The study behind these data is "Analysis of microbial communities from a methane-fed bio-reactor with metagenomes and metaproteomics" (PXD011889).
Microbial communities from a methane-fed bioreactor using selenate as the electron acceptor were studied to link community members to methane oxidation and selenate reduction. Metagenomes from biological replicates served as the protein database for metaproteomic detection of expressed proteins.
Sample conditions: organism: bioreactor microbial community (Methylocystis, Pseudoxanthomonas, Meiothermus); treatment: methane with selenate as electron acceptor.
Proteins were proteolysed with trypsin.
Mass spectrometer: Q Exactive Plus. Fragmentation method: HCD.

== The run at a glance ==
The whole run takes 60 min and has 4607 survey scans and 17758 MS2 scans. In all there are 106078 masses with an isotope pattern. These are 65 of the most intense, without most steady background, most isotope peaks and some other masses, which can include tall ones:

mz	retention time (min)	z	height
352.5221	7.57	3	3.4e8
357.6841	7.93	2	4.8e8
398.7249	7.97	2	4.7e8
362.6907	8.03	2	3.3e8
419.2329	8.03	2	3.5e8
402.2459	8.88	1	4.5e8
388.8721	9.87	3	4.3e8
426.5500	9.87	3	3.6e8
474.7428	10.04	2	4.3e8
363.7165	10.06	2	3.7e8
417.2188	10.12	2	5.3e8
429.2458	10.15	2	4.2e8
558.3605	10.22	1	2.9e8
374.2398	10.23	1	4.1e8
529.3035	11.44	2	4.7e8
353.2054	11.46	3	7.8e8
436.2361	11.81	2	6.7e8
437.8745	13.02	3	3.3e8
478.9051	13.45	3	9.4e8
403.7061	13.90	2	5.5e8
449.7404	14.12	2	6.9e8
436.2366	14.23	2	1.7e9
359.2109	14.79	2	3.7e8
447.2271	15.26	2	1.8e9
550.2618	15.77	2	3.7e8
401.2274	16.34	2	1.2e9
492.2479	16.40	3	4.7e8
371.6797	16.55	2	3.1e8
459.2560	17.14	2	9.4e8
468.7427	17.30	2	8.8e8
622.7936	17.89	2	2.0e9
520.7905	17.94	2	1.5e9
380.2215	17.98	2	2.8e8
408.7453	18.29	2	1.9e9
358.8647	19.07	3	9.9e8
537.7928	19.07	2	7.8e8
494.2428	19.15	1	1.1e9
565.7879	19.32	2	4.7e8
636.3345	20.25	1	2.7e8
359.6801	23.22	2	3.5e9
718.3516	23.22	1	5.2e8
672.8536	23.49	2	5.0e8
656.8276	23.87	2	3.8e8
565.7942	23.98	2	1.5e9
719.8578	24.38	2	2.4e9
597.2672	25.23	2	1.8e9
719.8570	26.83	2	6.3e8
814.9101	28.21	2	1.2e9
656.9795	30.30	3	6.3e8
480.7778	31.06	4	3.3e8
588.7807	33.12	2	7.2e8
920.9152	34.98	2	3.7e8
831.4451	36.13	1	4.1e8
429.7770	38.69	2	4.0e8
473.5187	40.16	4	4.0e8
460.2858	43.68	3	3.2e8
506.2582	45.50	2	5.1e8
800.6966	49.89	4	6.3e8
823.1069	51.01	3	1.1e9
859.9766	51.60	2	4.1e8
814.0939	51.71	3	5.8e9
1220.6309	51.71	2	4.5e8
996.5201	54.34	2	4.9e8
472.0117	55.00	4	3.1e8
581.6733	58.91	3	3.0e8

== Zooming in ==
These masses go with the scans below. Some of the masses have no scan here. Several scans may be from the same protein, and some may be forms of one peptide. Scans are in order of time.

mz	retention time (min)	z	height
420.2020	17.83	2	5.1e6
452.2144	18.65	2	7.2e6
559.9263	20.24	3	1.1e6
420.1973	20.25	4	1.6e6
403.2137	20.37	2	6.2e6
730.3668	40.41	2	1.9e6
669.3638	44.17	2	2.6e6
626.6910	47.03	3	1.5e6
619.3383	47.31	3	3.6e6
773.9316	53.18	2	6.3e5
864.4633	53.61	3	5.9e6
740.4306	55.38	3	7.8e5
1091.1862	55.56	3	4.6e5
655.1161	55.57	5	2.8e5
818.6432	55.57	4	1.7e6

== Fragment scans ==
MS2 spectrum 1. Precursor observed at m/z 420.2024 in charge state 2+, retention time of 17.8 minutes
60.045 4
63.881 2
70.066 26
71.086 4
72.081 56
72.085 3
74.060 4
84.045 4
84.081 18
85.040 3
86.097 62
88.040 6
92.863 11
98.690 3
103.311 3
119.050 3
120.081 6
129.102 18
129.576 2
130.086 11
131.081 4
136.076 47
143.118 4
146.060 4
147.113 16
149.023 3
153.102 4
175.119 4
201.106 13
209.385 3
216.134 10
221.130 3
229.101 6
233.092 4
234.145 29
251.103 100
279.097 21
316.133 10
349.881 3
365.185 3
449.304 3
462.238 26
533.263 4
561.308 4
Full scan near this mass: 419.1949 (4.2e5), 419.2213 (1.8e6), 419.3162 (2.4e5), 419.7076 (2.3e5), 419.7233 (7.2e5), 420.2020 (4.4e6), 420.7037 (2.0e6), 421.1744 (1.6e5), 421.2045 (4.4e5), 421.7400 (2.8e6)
Annotated peaks: y1 (147.11) | y2 (234.15) | y3 (365.19) | y4 (462.24) | y5 (561.31) | b2 (279.10) | y1-H2O (129.10) | y1-NH3 (130.09) | y2-H2O (216.13) | a1 (88.04) | a2 (251.10) | int. PM-CO (201.11) | int. PM (229.10) | int. PMS (316.13) | S immonium (60.05) | P immonium (70.07) | V immonium (72.08) | K-NH3 immonium (84.08) | Y immonium (136.08)
Plausible peptides: {"DYVPMSK": "very high, 98%"}

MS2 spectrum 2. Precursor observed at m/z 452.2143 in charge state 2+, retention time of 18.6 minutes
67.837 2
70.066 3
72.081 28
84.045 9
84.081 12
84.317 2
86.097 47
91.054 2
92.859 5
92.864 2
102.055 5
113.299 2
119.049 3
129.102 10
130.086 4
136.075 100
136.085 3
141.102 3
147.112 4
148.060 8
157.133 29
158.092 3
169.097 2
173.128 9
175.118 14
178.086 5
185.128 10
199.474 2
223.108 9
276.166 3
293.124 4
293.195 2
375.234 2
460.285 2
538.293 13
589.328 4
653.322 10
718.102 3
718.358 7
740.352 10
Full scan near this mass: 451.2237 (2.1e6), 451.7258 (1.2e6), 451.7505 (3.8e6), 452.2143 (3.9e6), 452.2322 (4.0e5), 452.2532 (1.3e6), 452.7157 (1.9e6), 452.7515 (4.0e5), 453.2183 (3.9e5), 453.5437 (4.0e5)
Annotated peaks: y1 (175.12) | y2 (276.17) | y3 (375.23) | y4 (538.29) | y5 (653.32) | y6 (740.35) | y1-NH3 (158.09) | a2 (223.11) | V immonium (72.08) | Y immonium (136.08)
Plausible peptides: {"YSDYVTR": "very high, 99%"}

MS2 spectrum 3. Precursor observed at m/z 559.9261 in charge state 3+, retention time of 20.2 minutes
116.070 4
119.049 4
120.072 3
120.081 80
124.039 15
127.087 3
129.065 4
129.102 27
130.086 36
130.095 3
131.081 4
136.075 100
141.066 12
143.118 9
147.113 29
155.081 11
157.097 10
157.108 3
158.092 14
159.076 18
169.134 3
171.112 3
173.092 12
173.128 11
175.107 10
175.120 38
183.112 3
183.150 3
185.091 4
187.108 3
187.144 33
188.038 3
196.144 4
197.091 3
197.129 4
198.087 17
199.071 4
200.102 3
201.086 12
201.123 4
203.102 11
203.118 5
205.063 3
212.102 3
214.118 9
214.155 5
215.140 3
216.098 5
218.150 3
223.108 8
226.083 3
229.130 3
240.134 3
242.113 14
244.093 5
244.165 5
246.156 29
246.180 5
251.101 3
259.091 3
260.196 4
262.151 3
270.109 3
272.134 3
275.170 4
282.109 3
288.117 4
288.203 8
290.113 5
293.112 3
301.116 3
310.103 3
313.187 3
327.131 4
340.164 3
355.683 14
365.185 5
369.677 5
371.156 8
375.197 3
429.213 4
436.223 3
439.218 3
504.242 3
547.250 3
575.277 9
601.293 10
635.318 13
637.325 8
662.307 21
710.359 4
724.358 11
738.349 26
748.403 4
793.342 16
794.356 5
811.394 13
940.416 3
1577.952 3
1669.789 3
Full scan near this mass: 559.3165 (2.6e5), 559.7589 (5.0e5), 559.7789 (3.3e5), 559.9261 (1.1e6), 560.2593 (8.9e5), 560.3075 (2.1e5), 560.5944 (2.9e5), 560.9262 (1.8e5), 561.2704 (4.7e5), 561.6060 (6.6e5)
Annotated peaks: y1 (175.12) | y2 (246.16) | y3 (375.20) | y4 (504.24) | y5 (575.28) | y6 (662.31) | y7 (793.34) | y8 (940.42) | b2 (215.14) | b5 (601.29) | b6 (738.35) | b6++ (369.68) | y1-H2O (157.11) | y1-NH3 (158.09) | y2-NH3 (229.13) | b2-H2O (197.13) | a2 (187.14) | a6 (710.36) | int. SAE-H2O (270.11) | int. SAE (288.12) | F immonium (120.08)
Plausible peptides: {"TLDRDHFMSAEEAR": "very high, 99%"}

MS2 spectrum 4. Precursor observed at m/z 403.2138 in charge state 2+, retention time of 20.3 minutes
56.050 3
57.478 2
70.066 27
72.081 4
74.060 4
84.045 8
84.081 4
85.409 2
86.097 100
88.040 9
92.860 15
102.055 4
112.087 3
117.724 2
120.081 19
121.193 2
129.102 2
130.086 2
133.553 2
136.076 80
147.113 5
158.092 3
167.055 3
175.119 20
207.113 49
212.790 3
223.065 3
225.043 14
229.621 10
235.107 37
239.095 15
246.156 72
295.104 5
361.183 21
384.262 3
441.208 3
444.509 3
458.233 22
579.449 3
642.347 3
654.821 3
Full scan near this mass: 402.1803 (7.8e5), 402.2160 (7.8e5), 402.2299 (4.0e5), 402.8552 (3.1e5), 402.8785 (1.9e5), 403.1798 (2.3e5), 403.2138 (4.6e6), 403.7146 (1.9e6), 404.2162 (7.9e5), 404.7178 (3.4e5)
Annotated peaks: y1 (175.12) | y2 (246.16) | y3 (361.18) | y4 (458.23) | y4++ (229.62) | b2 (235.11) | y1-NH3 (158.09) | y4-NH3 (441.21) | a2 (207.11) | P immonium (70.07) | L/I immonium (86.10) | R-NH3 immonium (112.09) | Y immonium (136.08)
Plausible peptides: {"YALPN[Deamidated]AR": "very high, 99%"}

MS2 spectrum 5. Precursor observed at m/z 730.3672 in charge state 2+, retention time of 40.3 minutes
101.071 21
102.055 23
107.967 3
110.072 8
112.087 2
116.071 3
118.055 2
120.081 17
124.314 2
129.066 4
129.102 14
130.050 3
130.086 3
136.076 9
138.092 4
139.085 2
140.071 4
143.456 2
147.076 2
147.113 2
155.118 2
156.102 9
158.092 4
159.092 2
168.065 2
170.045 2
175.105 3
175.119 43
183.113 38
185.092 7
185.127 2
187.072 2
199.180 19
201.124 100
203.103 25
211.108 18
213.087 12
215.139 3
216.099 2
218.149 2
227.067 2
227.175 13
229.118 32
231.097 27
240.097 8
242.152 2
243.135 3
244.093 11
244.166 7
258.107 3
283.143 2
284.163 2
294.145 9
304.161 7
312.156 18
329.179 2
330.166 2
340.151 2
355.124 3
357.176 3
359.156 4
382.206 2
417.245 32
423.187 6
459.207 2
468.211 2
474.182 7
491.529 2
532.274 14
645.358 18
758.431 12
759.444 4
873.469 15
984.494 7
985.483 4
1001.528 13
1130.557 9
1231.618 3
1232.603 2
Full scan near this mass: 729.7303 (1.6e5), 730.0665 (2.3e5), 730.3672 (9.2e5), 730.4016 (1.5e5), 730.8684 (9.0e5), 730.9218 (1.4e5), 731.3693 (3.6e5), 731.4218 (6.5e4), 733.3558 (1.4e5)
Annotated peaks: y1 (175.12) | y2 (304.16) | y3 (417.25) | y4 (532.27) | y5 (645.36) | y6 (758.43) | y7 (873.47) | y8 (1001.53) | y9 (1130.56) | y10 (1231.62) | b2 (229.12) | b3 (330.17) | b4 (459.21) | y1-NH3 (158.09) | y8-NH3 (984.49) | b2-H2O (211.11) | b3-H2O (312.16) | a1 (102.06) | a2 (201.12) | int. IL-CO (199.18) | int. TE-CO (203.10) | int. TE-H2O (213.09) | int. LE-CO (215.14) | int. QD-CO (216.10) | int. IL (227.18) | int. TE (231.10) | int. EQ-H2O (240.10) | int. LE (243.14) | int. QD (244.09) | int. EQ (258.11) | int. QDI (357.18) | int. TEQ (359.16) | int. TEQD (474.18) | Q immonium (101.07) | R-NH3 immonium (112.09)
Plausible peptides: {"EVTEQDILDLER": "very high, 99%"}

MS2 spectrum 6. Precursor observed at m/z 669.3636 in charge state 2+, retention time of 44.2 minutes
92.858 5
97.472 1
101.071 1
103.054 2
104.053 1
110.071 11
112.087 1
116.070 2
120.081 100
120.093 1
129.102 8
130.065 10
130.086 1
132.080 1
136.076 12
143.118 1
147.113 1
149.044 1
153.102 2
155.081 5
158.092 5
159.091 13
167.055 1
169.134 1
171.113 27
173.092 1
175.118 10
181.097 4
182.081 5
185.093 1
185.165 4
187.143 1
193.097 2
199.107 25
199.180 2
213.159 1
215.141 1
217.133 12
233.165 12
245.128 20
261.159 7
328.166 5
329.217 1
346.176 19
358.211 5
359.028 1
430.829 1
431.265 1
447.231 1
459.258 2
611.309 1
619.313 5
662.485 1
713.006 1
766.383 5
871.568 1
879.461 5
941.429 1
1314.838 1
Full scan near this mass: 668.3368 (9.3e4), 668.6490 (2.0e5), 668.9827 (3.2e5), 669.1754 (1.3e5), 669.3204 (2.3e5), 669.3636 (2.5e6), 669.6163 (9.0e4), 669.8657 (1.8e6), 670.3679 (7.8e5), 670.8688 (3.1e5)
Annotated peaks: y1 (175.12) | y5 (447.23) | y7 (619.31) | y8 (766.38) | y9 (879.46) | b2 (199.11) | b3 (346.18) | b4 (459.26) | y1-NH3 (158.09) | b2-H2O (181.10) | b3-H2O (328.17) | a2 (171.11) | a4 (431.27) | int. TA-H2O (155.08) | int. TA (173.09) | int. PF-CO (217.13) | int. FI-CO (233.17) | int. PF (245.13) | int. FI (261.16) | int. PFI (358.21) | R-NH3 immonium (112.09) | F immonium (120.08)
Plausible peptides: {"TPFIIFTASGGAR": "high, 90%"}

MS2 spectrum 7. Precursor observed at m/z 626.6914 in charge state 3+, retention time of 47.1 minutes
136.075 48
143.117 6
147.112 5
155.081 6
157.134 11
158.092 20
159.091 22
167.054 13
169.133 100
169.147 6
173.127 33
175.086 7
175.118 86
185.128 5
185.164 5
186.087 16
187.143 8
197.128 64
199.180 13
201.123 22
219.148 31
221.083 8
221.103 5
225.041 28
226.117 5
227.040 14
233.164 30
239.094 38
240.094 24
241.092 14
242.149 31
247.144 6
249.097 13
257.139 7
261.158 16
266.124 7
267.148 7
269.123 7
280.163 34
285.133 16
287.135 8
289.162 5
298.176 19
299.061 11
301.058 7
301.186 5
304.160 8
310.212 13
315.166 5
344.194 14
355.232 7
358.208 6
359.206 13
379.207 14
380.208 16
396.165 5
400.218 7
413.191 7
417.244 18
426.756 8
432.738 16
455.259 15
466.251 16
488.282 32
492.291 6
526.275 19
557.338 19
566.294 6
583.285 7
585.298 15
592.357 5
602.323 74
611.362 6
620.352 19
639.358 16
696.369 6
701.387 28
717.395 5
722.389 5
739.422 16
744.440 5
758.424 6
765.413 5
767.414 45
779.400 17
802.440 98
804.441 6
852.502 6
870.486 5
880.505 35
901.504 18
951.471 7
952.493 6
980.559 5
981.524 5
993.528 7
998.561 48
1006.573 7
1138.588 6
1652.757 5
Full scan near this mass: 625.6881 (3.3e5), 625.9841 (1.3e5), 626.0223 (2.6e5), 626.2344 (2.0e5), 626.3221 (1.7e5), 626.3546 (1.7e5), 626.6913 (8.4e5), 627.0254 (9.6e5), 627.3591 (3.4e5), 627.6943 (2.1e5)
Annotated peaks: none made
Plausible peptides: unidentified

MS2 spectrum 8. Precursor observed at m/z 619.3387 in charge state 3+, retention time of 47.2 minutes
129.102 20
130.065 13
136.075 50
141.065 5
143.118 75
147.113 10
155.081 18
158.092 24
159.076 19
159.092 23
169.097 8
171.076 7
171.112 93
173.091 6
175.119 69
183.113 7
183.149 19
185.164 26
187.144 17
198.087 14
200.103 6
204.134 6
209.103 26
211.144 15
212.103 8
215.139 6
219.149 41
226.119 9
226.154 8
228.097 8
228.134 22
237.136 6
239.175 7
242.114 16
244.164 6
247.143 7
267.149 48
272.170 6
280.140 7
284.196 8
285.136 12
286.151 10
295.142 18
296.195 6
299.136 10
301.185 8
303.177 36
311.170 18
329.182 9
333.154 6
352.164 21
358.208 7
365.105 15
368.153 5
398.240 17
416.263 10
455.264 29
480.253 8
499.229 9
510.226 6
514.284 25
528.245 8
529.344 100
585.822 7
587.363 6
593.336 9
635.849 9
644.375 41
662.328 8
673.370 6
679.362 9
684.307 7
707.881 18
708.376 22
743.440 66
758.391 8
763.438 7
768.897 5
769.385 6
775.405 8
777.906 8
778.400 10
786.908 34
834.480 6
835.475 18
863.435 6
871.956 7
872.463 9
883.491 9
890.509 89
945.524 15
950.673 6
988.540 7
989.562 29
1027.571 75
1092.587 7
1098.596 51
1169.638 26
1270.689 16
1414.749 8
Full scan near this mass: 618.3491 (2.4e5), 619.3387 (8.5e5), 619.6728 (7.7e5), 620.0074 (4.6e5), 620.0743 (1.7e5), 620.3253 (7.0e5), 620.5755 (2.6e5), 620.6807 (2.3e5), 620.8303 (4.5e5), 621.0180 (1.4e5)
Annotated peaks: y1 (175.12) | y3 (303.18) | y4 (416.26) | y5 (529.34) | y6 (644.38) | y7 (743.44) | y8 (890.51) | y9 (1027.57) | y9++ (514.28) | y10 (1098.60) | y11 (1169.64) | y12 (1270.69) | y12++ (635.85) | y13++ (679.36) | y14 (1414.75) | y14++ (707.88) | y16++ (786.91) | y18++ (871.96) | b2 (171.11) | b3 (284.20) | y1-NH3 (158.09) | y3-NH3 (286.15) | y16-H2O++ (777.91) | y16-NH3++ (778.40) | a2 (143.12) | int. GT-H2O (141.07) | int. TA-H2O (155.08) | int. GT (159.08) | int. TA (173.09) | int. AH (209.10) | int. FV-CO (219.15) | int. GLG (228.13) | int. FV (247.14) | int. AAH (280.14) | int. HF (285.14) | int. GLGT (329.18) | int. HFVD (499.23) | y18++ iso1 (872.46)
Plausible peptides: {"LGLGTGSTAAHFVDLLGAR": "very high, 99%"}

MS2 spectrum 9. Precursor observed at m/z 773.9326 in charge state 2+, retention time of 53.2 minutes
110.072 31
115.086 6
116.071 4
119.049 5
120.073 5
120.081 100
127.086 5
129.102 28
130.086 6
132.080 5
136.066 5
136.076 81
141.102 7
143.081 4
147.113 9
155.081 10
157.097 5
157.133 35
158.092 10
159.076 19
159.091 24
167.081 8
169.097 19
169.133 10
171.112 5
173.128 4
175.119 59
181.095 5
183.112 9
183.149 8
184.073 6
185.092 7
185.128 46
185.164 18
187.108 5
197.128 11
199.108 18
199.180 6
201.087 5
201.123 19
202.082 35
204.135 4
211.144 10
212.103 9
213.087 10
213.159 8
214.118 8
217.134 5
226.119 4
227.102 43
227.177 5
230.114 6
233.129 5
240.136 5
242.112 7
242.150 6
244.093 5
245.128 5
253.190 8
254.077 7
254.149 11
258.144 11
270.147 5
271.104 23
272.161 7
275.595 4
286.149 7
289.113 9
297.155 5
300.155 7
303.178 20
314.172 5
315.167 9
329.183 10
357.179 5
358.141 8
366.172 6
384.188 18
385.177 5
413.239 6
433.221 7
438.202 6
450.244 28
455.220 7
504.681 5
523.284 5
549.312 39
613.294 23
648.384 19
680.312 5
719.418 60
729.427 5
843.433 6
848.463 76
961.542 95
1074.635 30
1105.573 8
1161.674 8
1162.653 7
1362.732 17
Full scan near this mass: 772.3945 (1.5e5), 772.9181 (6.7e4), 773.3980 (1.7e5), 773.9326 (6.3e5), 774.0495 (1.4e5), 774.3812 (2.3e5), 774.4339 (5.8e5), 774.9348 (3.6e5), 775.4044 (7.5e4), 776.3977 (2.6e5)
Annotated peaks: y1 (175.12) | y3 (303.18) | y4 (450.24) | y5 (549.31) | y6 (648.38) | y7 (719.42) | y8 (848.46) | y9 (961.54) | y10 (1074.64) | y11 (1161.67) | y13 (1362.73) | b2 (185.13) | b3 (272.16) | y1-NH3 (158.09) | y3-NH3 (286.15) | y4-NH3 (433.22) | b3-H2O (254.15) | b5-H2O (455.22) | a2 (157.13) | int. AS (159.08) | int. AV (171.11) | int. SL-CO (173.13) | int. SL-H2O (183.11) | int. SN-H2O (184.07) | int. LL-CO (199.18) | int. EA (201.09) | int. SL (201.12) | int. SN (202.08) | int. LL (227.18) | int. SNS-H2O (271.10) | int. SNS (289.11) | int. NSL-H2O (297.16) | int. EAV (300.16) | int. LEA (314.17) | int. NSL (315.17) | int. LEAV (413.24) | F immonium (120.08)
Plausible peptides: {"LASNSLLEAVVFGAR": "very high, 99%"}

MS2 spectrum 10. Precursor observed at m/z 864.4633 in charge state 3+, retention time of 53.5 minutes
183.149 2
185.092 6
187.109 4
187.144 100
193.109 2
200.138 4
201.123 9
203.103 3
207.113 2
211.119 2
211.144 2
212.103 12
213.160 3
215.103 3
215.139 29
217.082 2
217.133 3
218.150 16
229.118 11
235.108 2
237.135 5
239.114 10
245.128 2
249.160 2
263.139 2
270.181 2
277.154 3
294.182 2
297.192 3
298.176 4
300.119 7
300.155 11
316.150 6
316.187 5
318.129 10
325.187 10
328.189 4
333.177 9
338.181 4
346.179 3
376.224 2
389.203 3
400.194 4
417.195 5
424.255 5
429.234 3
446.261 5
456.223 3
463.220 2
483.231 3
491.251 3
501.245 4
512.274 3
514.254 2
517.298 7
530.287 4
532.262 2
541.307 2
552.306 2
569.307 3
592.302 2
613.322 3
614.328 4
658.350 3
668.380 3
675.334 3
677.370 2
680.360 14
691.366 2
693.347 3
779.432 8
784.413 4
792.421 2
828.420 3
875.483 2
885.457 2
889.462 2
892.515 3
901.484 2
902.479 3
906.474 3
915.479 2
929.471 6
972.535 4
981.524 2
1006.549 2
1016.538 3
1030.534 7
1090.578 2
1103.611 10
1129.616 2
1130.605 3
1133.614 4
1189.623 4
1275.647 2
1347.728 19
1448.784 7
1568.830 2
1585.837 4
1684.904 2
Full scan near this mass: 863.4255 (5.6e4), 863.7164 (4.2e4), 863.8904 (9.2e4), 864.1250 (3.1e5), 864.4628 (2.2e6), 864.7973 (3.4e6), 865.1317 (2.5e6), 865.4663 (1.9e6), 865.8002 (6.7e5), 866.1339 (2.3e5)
Annotated peaks: y7 (691.37) | y9 (875.48) | y10 (972.54) | b2 (229.12) | b3 (300.16) | b16-NH3++ (885.46) | a2 (201.12)
Plausible peptides: {"DLALFANLRPAIC[Carbamidomethyl]YPALADASSLK as its M+1 isotope": "low, 50%"}

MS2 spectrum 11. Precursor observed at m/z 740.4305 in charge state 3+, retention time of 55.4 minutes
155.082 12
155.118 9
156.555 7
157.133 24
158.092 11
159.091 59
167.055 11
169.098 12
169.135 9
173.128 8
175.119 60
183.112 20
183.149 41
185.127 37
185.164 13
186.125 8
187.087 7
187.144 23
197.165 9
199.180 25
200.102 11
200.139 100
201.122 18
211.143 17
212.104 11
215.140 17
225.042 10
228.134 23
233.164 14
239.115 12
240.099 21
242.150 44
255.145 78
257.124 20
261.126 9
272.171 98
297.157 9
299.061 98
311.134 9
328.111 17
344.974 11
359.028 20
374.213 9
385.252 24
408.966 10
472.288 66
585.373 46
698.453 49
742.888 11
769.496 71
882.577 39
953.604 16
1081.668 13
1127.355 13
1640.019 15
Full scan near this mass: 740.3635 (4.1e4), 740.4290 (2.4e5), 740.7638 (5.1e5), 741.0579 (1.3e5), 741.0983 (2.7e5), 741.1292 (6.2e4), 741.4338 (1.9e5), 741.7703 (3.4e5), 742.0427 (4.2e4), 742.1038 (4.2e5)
Annotated peaks: y1 (175.12) | y2 (272.17) | y3 (385.25) | y4 (472.29) | y5 (585.37) | y6 (698.45) | y7 (769.50) | y8 (882.58) | y9 (953.60) | y10 (1081.67) | b2 (228.13) | y1-NH3 (158.09) | y2-NH3 (255.15) | a2 (200.14) | int. AL-CO (157.13) | int. LS-CO (173.13) | int. LS-H2O (183.11) | int. LP-CO (183.15) | int. AL (185.13) | int. LT-CO (187.14) | int. QA (200.10) | int. LS (201.12) | int. LP (211.14) | int. LT (215.14) | int. LQ (242.15) | int. QQ (257.12) | int. PDD (328.11)
Plausible peptides: {"NIKPDDLTLQQALALLSLPR": "very high, 99%"}

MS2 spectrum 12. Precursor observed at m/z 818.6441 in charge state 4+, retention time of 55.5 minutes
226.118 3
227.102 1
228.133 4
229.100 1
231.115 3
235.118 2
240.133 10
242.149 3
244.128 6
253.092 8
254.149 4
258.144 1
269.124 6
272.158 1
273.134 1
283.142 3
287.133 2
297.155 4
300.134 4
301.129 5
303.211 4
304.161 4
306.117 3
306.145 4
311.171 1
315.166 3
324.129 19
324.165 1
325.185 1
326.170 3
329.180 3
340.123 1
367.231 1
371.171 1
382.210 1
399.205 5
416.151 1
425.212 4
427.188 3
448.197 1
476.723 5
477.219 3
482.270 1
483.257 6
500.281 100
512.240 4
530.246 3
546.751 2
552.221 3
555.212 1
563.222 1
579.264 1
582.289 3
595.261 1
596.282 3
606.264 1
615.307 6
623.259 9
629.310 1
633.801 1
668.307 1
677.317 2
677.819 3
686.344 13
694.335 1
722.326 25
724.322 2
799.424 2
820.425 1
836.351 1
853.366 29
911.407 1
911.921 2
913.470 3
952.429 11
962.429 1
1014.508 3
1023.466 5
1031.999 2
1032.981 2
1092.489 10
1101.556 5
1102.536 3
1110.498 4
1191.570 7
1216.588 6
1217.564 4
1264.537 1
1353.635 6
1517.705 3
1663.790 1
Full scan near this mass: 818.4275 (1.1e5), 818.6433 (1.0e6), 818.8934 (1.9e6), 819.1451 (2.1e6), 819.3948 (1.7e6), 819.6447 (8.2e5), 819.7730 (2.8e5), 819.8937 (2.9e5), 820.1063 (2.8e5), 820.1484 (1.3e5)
Annotated peaks: y2 (304.16) | y4 (500.28) | y5 (615.31) | y6 (686.34) | y7 (799.42) | y8 (913.47) | y9 (1014.51) | y10 (1101.56) | y11 (1216.59) | y12 (1353.64) | y12++ (677.32) | y14 (1663.79) | y16++ (911.41) | y19++ (1032.00) | b3 (324.13) | b5 (552.22) | b6 (623.26) | b7 (722.33) | b8 (853.37) | b8++ (427.19) | b9 (952.43) | b9++ (476.72) | b10 (1023.47) | b10++ (512.24) | b11 (1110.50) | b13++ (633.80) | y2-NH3 (287.13) | y4-H2O (482.27) | y4-NH3 (483.26) | y12-H2O++ (668.31) | b3-H2O (306.12) | b11-H2O (1092.49) | b11-H2O++ (546.75) | b12-H2O (1191.57) | b12-H2O++ (596.28) | a6 (595.26) | a7 (694.34) | int. SVG-H2O (226.12) | int. NI (228.13) | int. PM (229.10) | int. VM (231.12) | int. HP (235.12) | int. VAS-H2O (240.13) | int. GAL (242.15) | int. SVG (244.13) | int. HD (253.09) | int. ALS-H2O (254.15) | int. VAS (258.14) | int. ALS (272.16) | int. YH-CO (273.13) | int. PMA (300.13) | int. YH (301.13) | int. SAF (306.15) | int. TNI-H2O (311.17) | int. ASVG (315.17) | int. PVQ[Deamidated] (326.17) | int. TNI (329.18) | int. HDS (340.12) | int. PMAV (399.21) | int. FYH (448.20) | int. PMAVM (530.25) | int. FYHD (563.22) | int. PMAVMV (629.31)
Plausible peptides: {"DAHPMAVMVASVGALSAFYHDSTNIADPVQ[Deamidated]R": "very high, 98%"}

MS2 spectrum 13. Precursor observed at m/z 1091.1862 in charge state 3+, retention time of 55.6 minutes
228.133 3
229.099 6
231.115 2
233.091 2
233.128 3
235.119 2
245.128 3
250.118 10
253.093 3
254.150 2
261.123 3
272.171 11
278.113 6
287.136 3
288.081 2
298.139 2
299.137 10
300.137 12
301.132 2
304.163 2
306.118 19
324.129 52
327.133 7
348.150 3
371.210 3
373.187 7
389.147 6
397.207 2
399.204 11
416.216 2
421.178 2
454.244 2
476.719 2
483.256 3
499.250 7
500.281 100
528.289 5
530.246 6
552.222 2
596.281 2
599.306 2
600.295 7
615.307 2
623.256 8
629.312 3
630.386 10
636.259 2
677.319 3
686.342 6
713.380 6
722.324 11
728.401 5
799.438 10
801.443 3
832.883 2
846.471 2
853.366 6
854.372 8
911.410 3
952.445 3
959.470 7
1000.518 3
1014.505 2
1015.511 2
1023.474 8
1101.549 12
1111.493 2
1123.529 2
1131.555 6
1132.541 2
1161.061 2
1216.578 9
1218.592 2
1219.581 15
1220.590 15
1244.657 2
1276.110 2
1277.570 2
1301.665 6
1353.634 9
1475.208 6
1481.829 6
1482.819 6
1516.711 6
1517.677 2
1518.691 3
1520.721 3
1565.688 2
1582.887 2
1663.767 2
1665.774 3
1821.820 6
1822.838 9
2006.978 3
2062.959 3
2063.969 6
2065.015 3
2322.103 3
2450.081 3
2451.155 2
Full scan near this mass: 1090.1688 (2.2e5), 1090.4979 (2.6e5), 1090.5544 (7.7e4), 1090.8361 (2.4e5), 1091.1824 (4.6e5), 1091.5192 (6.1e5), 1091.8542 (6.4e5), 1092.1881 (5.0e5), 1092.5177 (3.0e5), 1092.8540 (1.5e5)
Same neutral mass as scan 12, in a different charge state and at about the same time. Shared peaks include that scan's y7, y9, y10, y11, y12, y12++, y14 and y16++.
Annotated peaks: y2 (304.16) | y4 (500.28) | y5 (615.31) | y6 (686.34) | y7 (799.44) | y9 (1014.51) | y10 (1101.55) | y11 (1216.58) | y12 (1353.63) | y12++ (677.32) | y13 (1516.71) | y14 (1663.77) | y16 (1821.82) | y16++ (911.41) | y19 (2062.96) | b3 (324.13) | b4 (421.18) | b5 (552.22) | b6 (623.26) | b7 (722.32) | b8 (853.37) | b9 (952.45) | b9++ (476.72) | b10 (1023.47) | y2-NH3 (287.14) | y4-NH3 (483.26) | y9-NH3++ (499.25) | b3-H2O (306.12) | b12-H2O++ (596.28) | int. NI (228.13) | int. PM (229.10) | int. VM (231.12) | int. HP (235.12) | int. HD (253.09) | int. PMA (300.14) | int. IADP (397.21) | int. PMAV (399.20) | int. PMAVM (530.25) | int. PMAVMV (629.31) | y9 iso1 (1015.51) | y16 iso1 (1822.84) | y19 iso1 (2063.97)
Plausible peptides: {"DAHPMAVMVASVGALSAFYHDSTNIADPVQ[Deamidated]R": "very high, 99%"}

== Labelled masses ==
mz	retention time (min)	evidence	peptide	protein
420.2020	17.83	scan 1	DYVPMSK	gltA
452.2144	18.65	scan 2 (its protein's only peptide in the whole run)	YSDYVTR	Endonuclease/exonuclease/phosphatase family protein (A0ABX6R8C0) (rests on one peptide)
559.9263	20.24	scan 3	TLDRDHFMSAEEAR	clpP
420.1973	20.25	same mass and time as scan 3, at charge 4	TLDRDHFMSAEEAR	clpP
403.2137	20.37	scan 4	YALPN[Deamidated]AR	clpP
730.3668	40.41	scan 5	EVTEQDILDLER	3-hydroxyacyl-CoA dehydrogenase NAD-binding protein (D3PRZ5)
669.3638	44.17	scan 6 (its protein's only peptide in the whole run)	TPFIIFTASGGAR	accD (rests on one peptide)
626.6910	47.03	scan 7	no label	-
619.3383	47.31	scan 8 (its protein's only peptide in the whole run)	LGLGTGSTAAHFVDLLGAR	rpiA (rests on one peptide)
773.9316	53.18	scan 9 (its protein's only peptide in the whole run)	LASNSLLEAVVFGAR	nadB (rests on one peptide)
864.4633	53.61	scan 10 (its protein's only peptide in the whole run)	DLALFANLRPAIC[Carbamidomethyl]YPALADASSLK as its M+1 isotope (only a guess)	leuB2, if the peptide is right (rests on one peptide)
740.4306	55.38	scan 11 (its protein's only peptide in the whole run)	NIKPDDLTLQQALALLSLPR	topA (rests on one peptide)
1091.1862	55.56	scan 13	DAHPMAVMVASVGALSAFYHDSTNIADPVQ[Deamidated]R	gltA
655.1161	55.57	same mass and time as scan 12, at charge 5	DAHPMAVMVASVGALSAFYHDSTNIADPVQ[Deamidated]R	gltA
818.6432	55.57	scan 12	DAHPMAVMVASVGALSAFYHDSTNIADPVQ[Deamidated]R	gltA

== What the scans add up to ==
- Scans 1, 12 and 13: 2 peptides of Citrate synthase (gltA, A0A9W6GSQ0, Methylocystis echinoides). These scans cover residues 128-158 and 421-427 of its 428 residues.
- Scans 3 and 4: 2 peptides of ATP-dependent Clp protease proteolytic subunit (clpP, A0ABX6EFE0, Methylocystis rosea). These scans cover residues 122-128 and 177-190 of its 211 residues.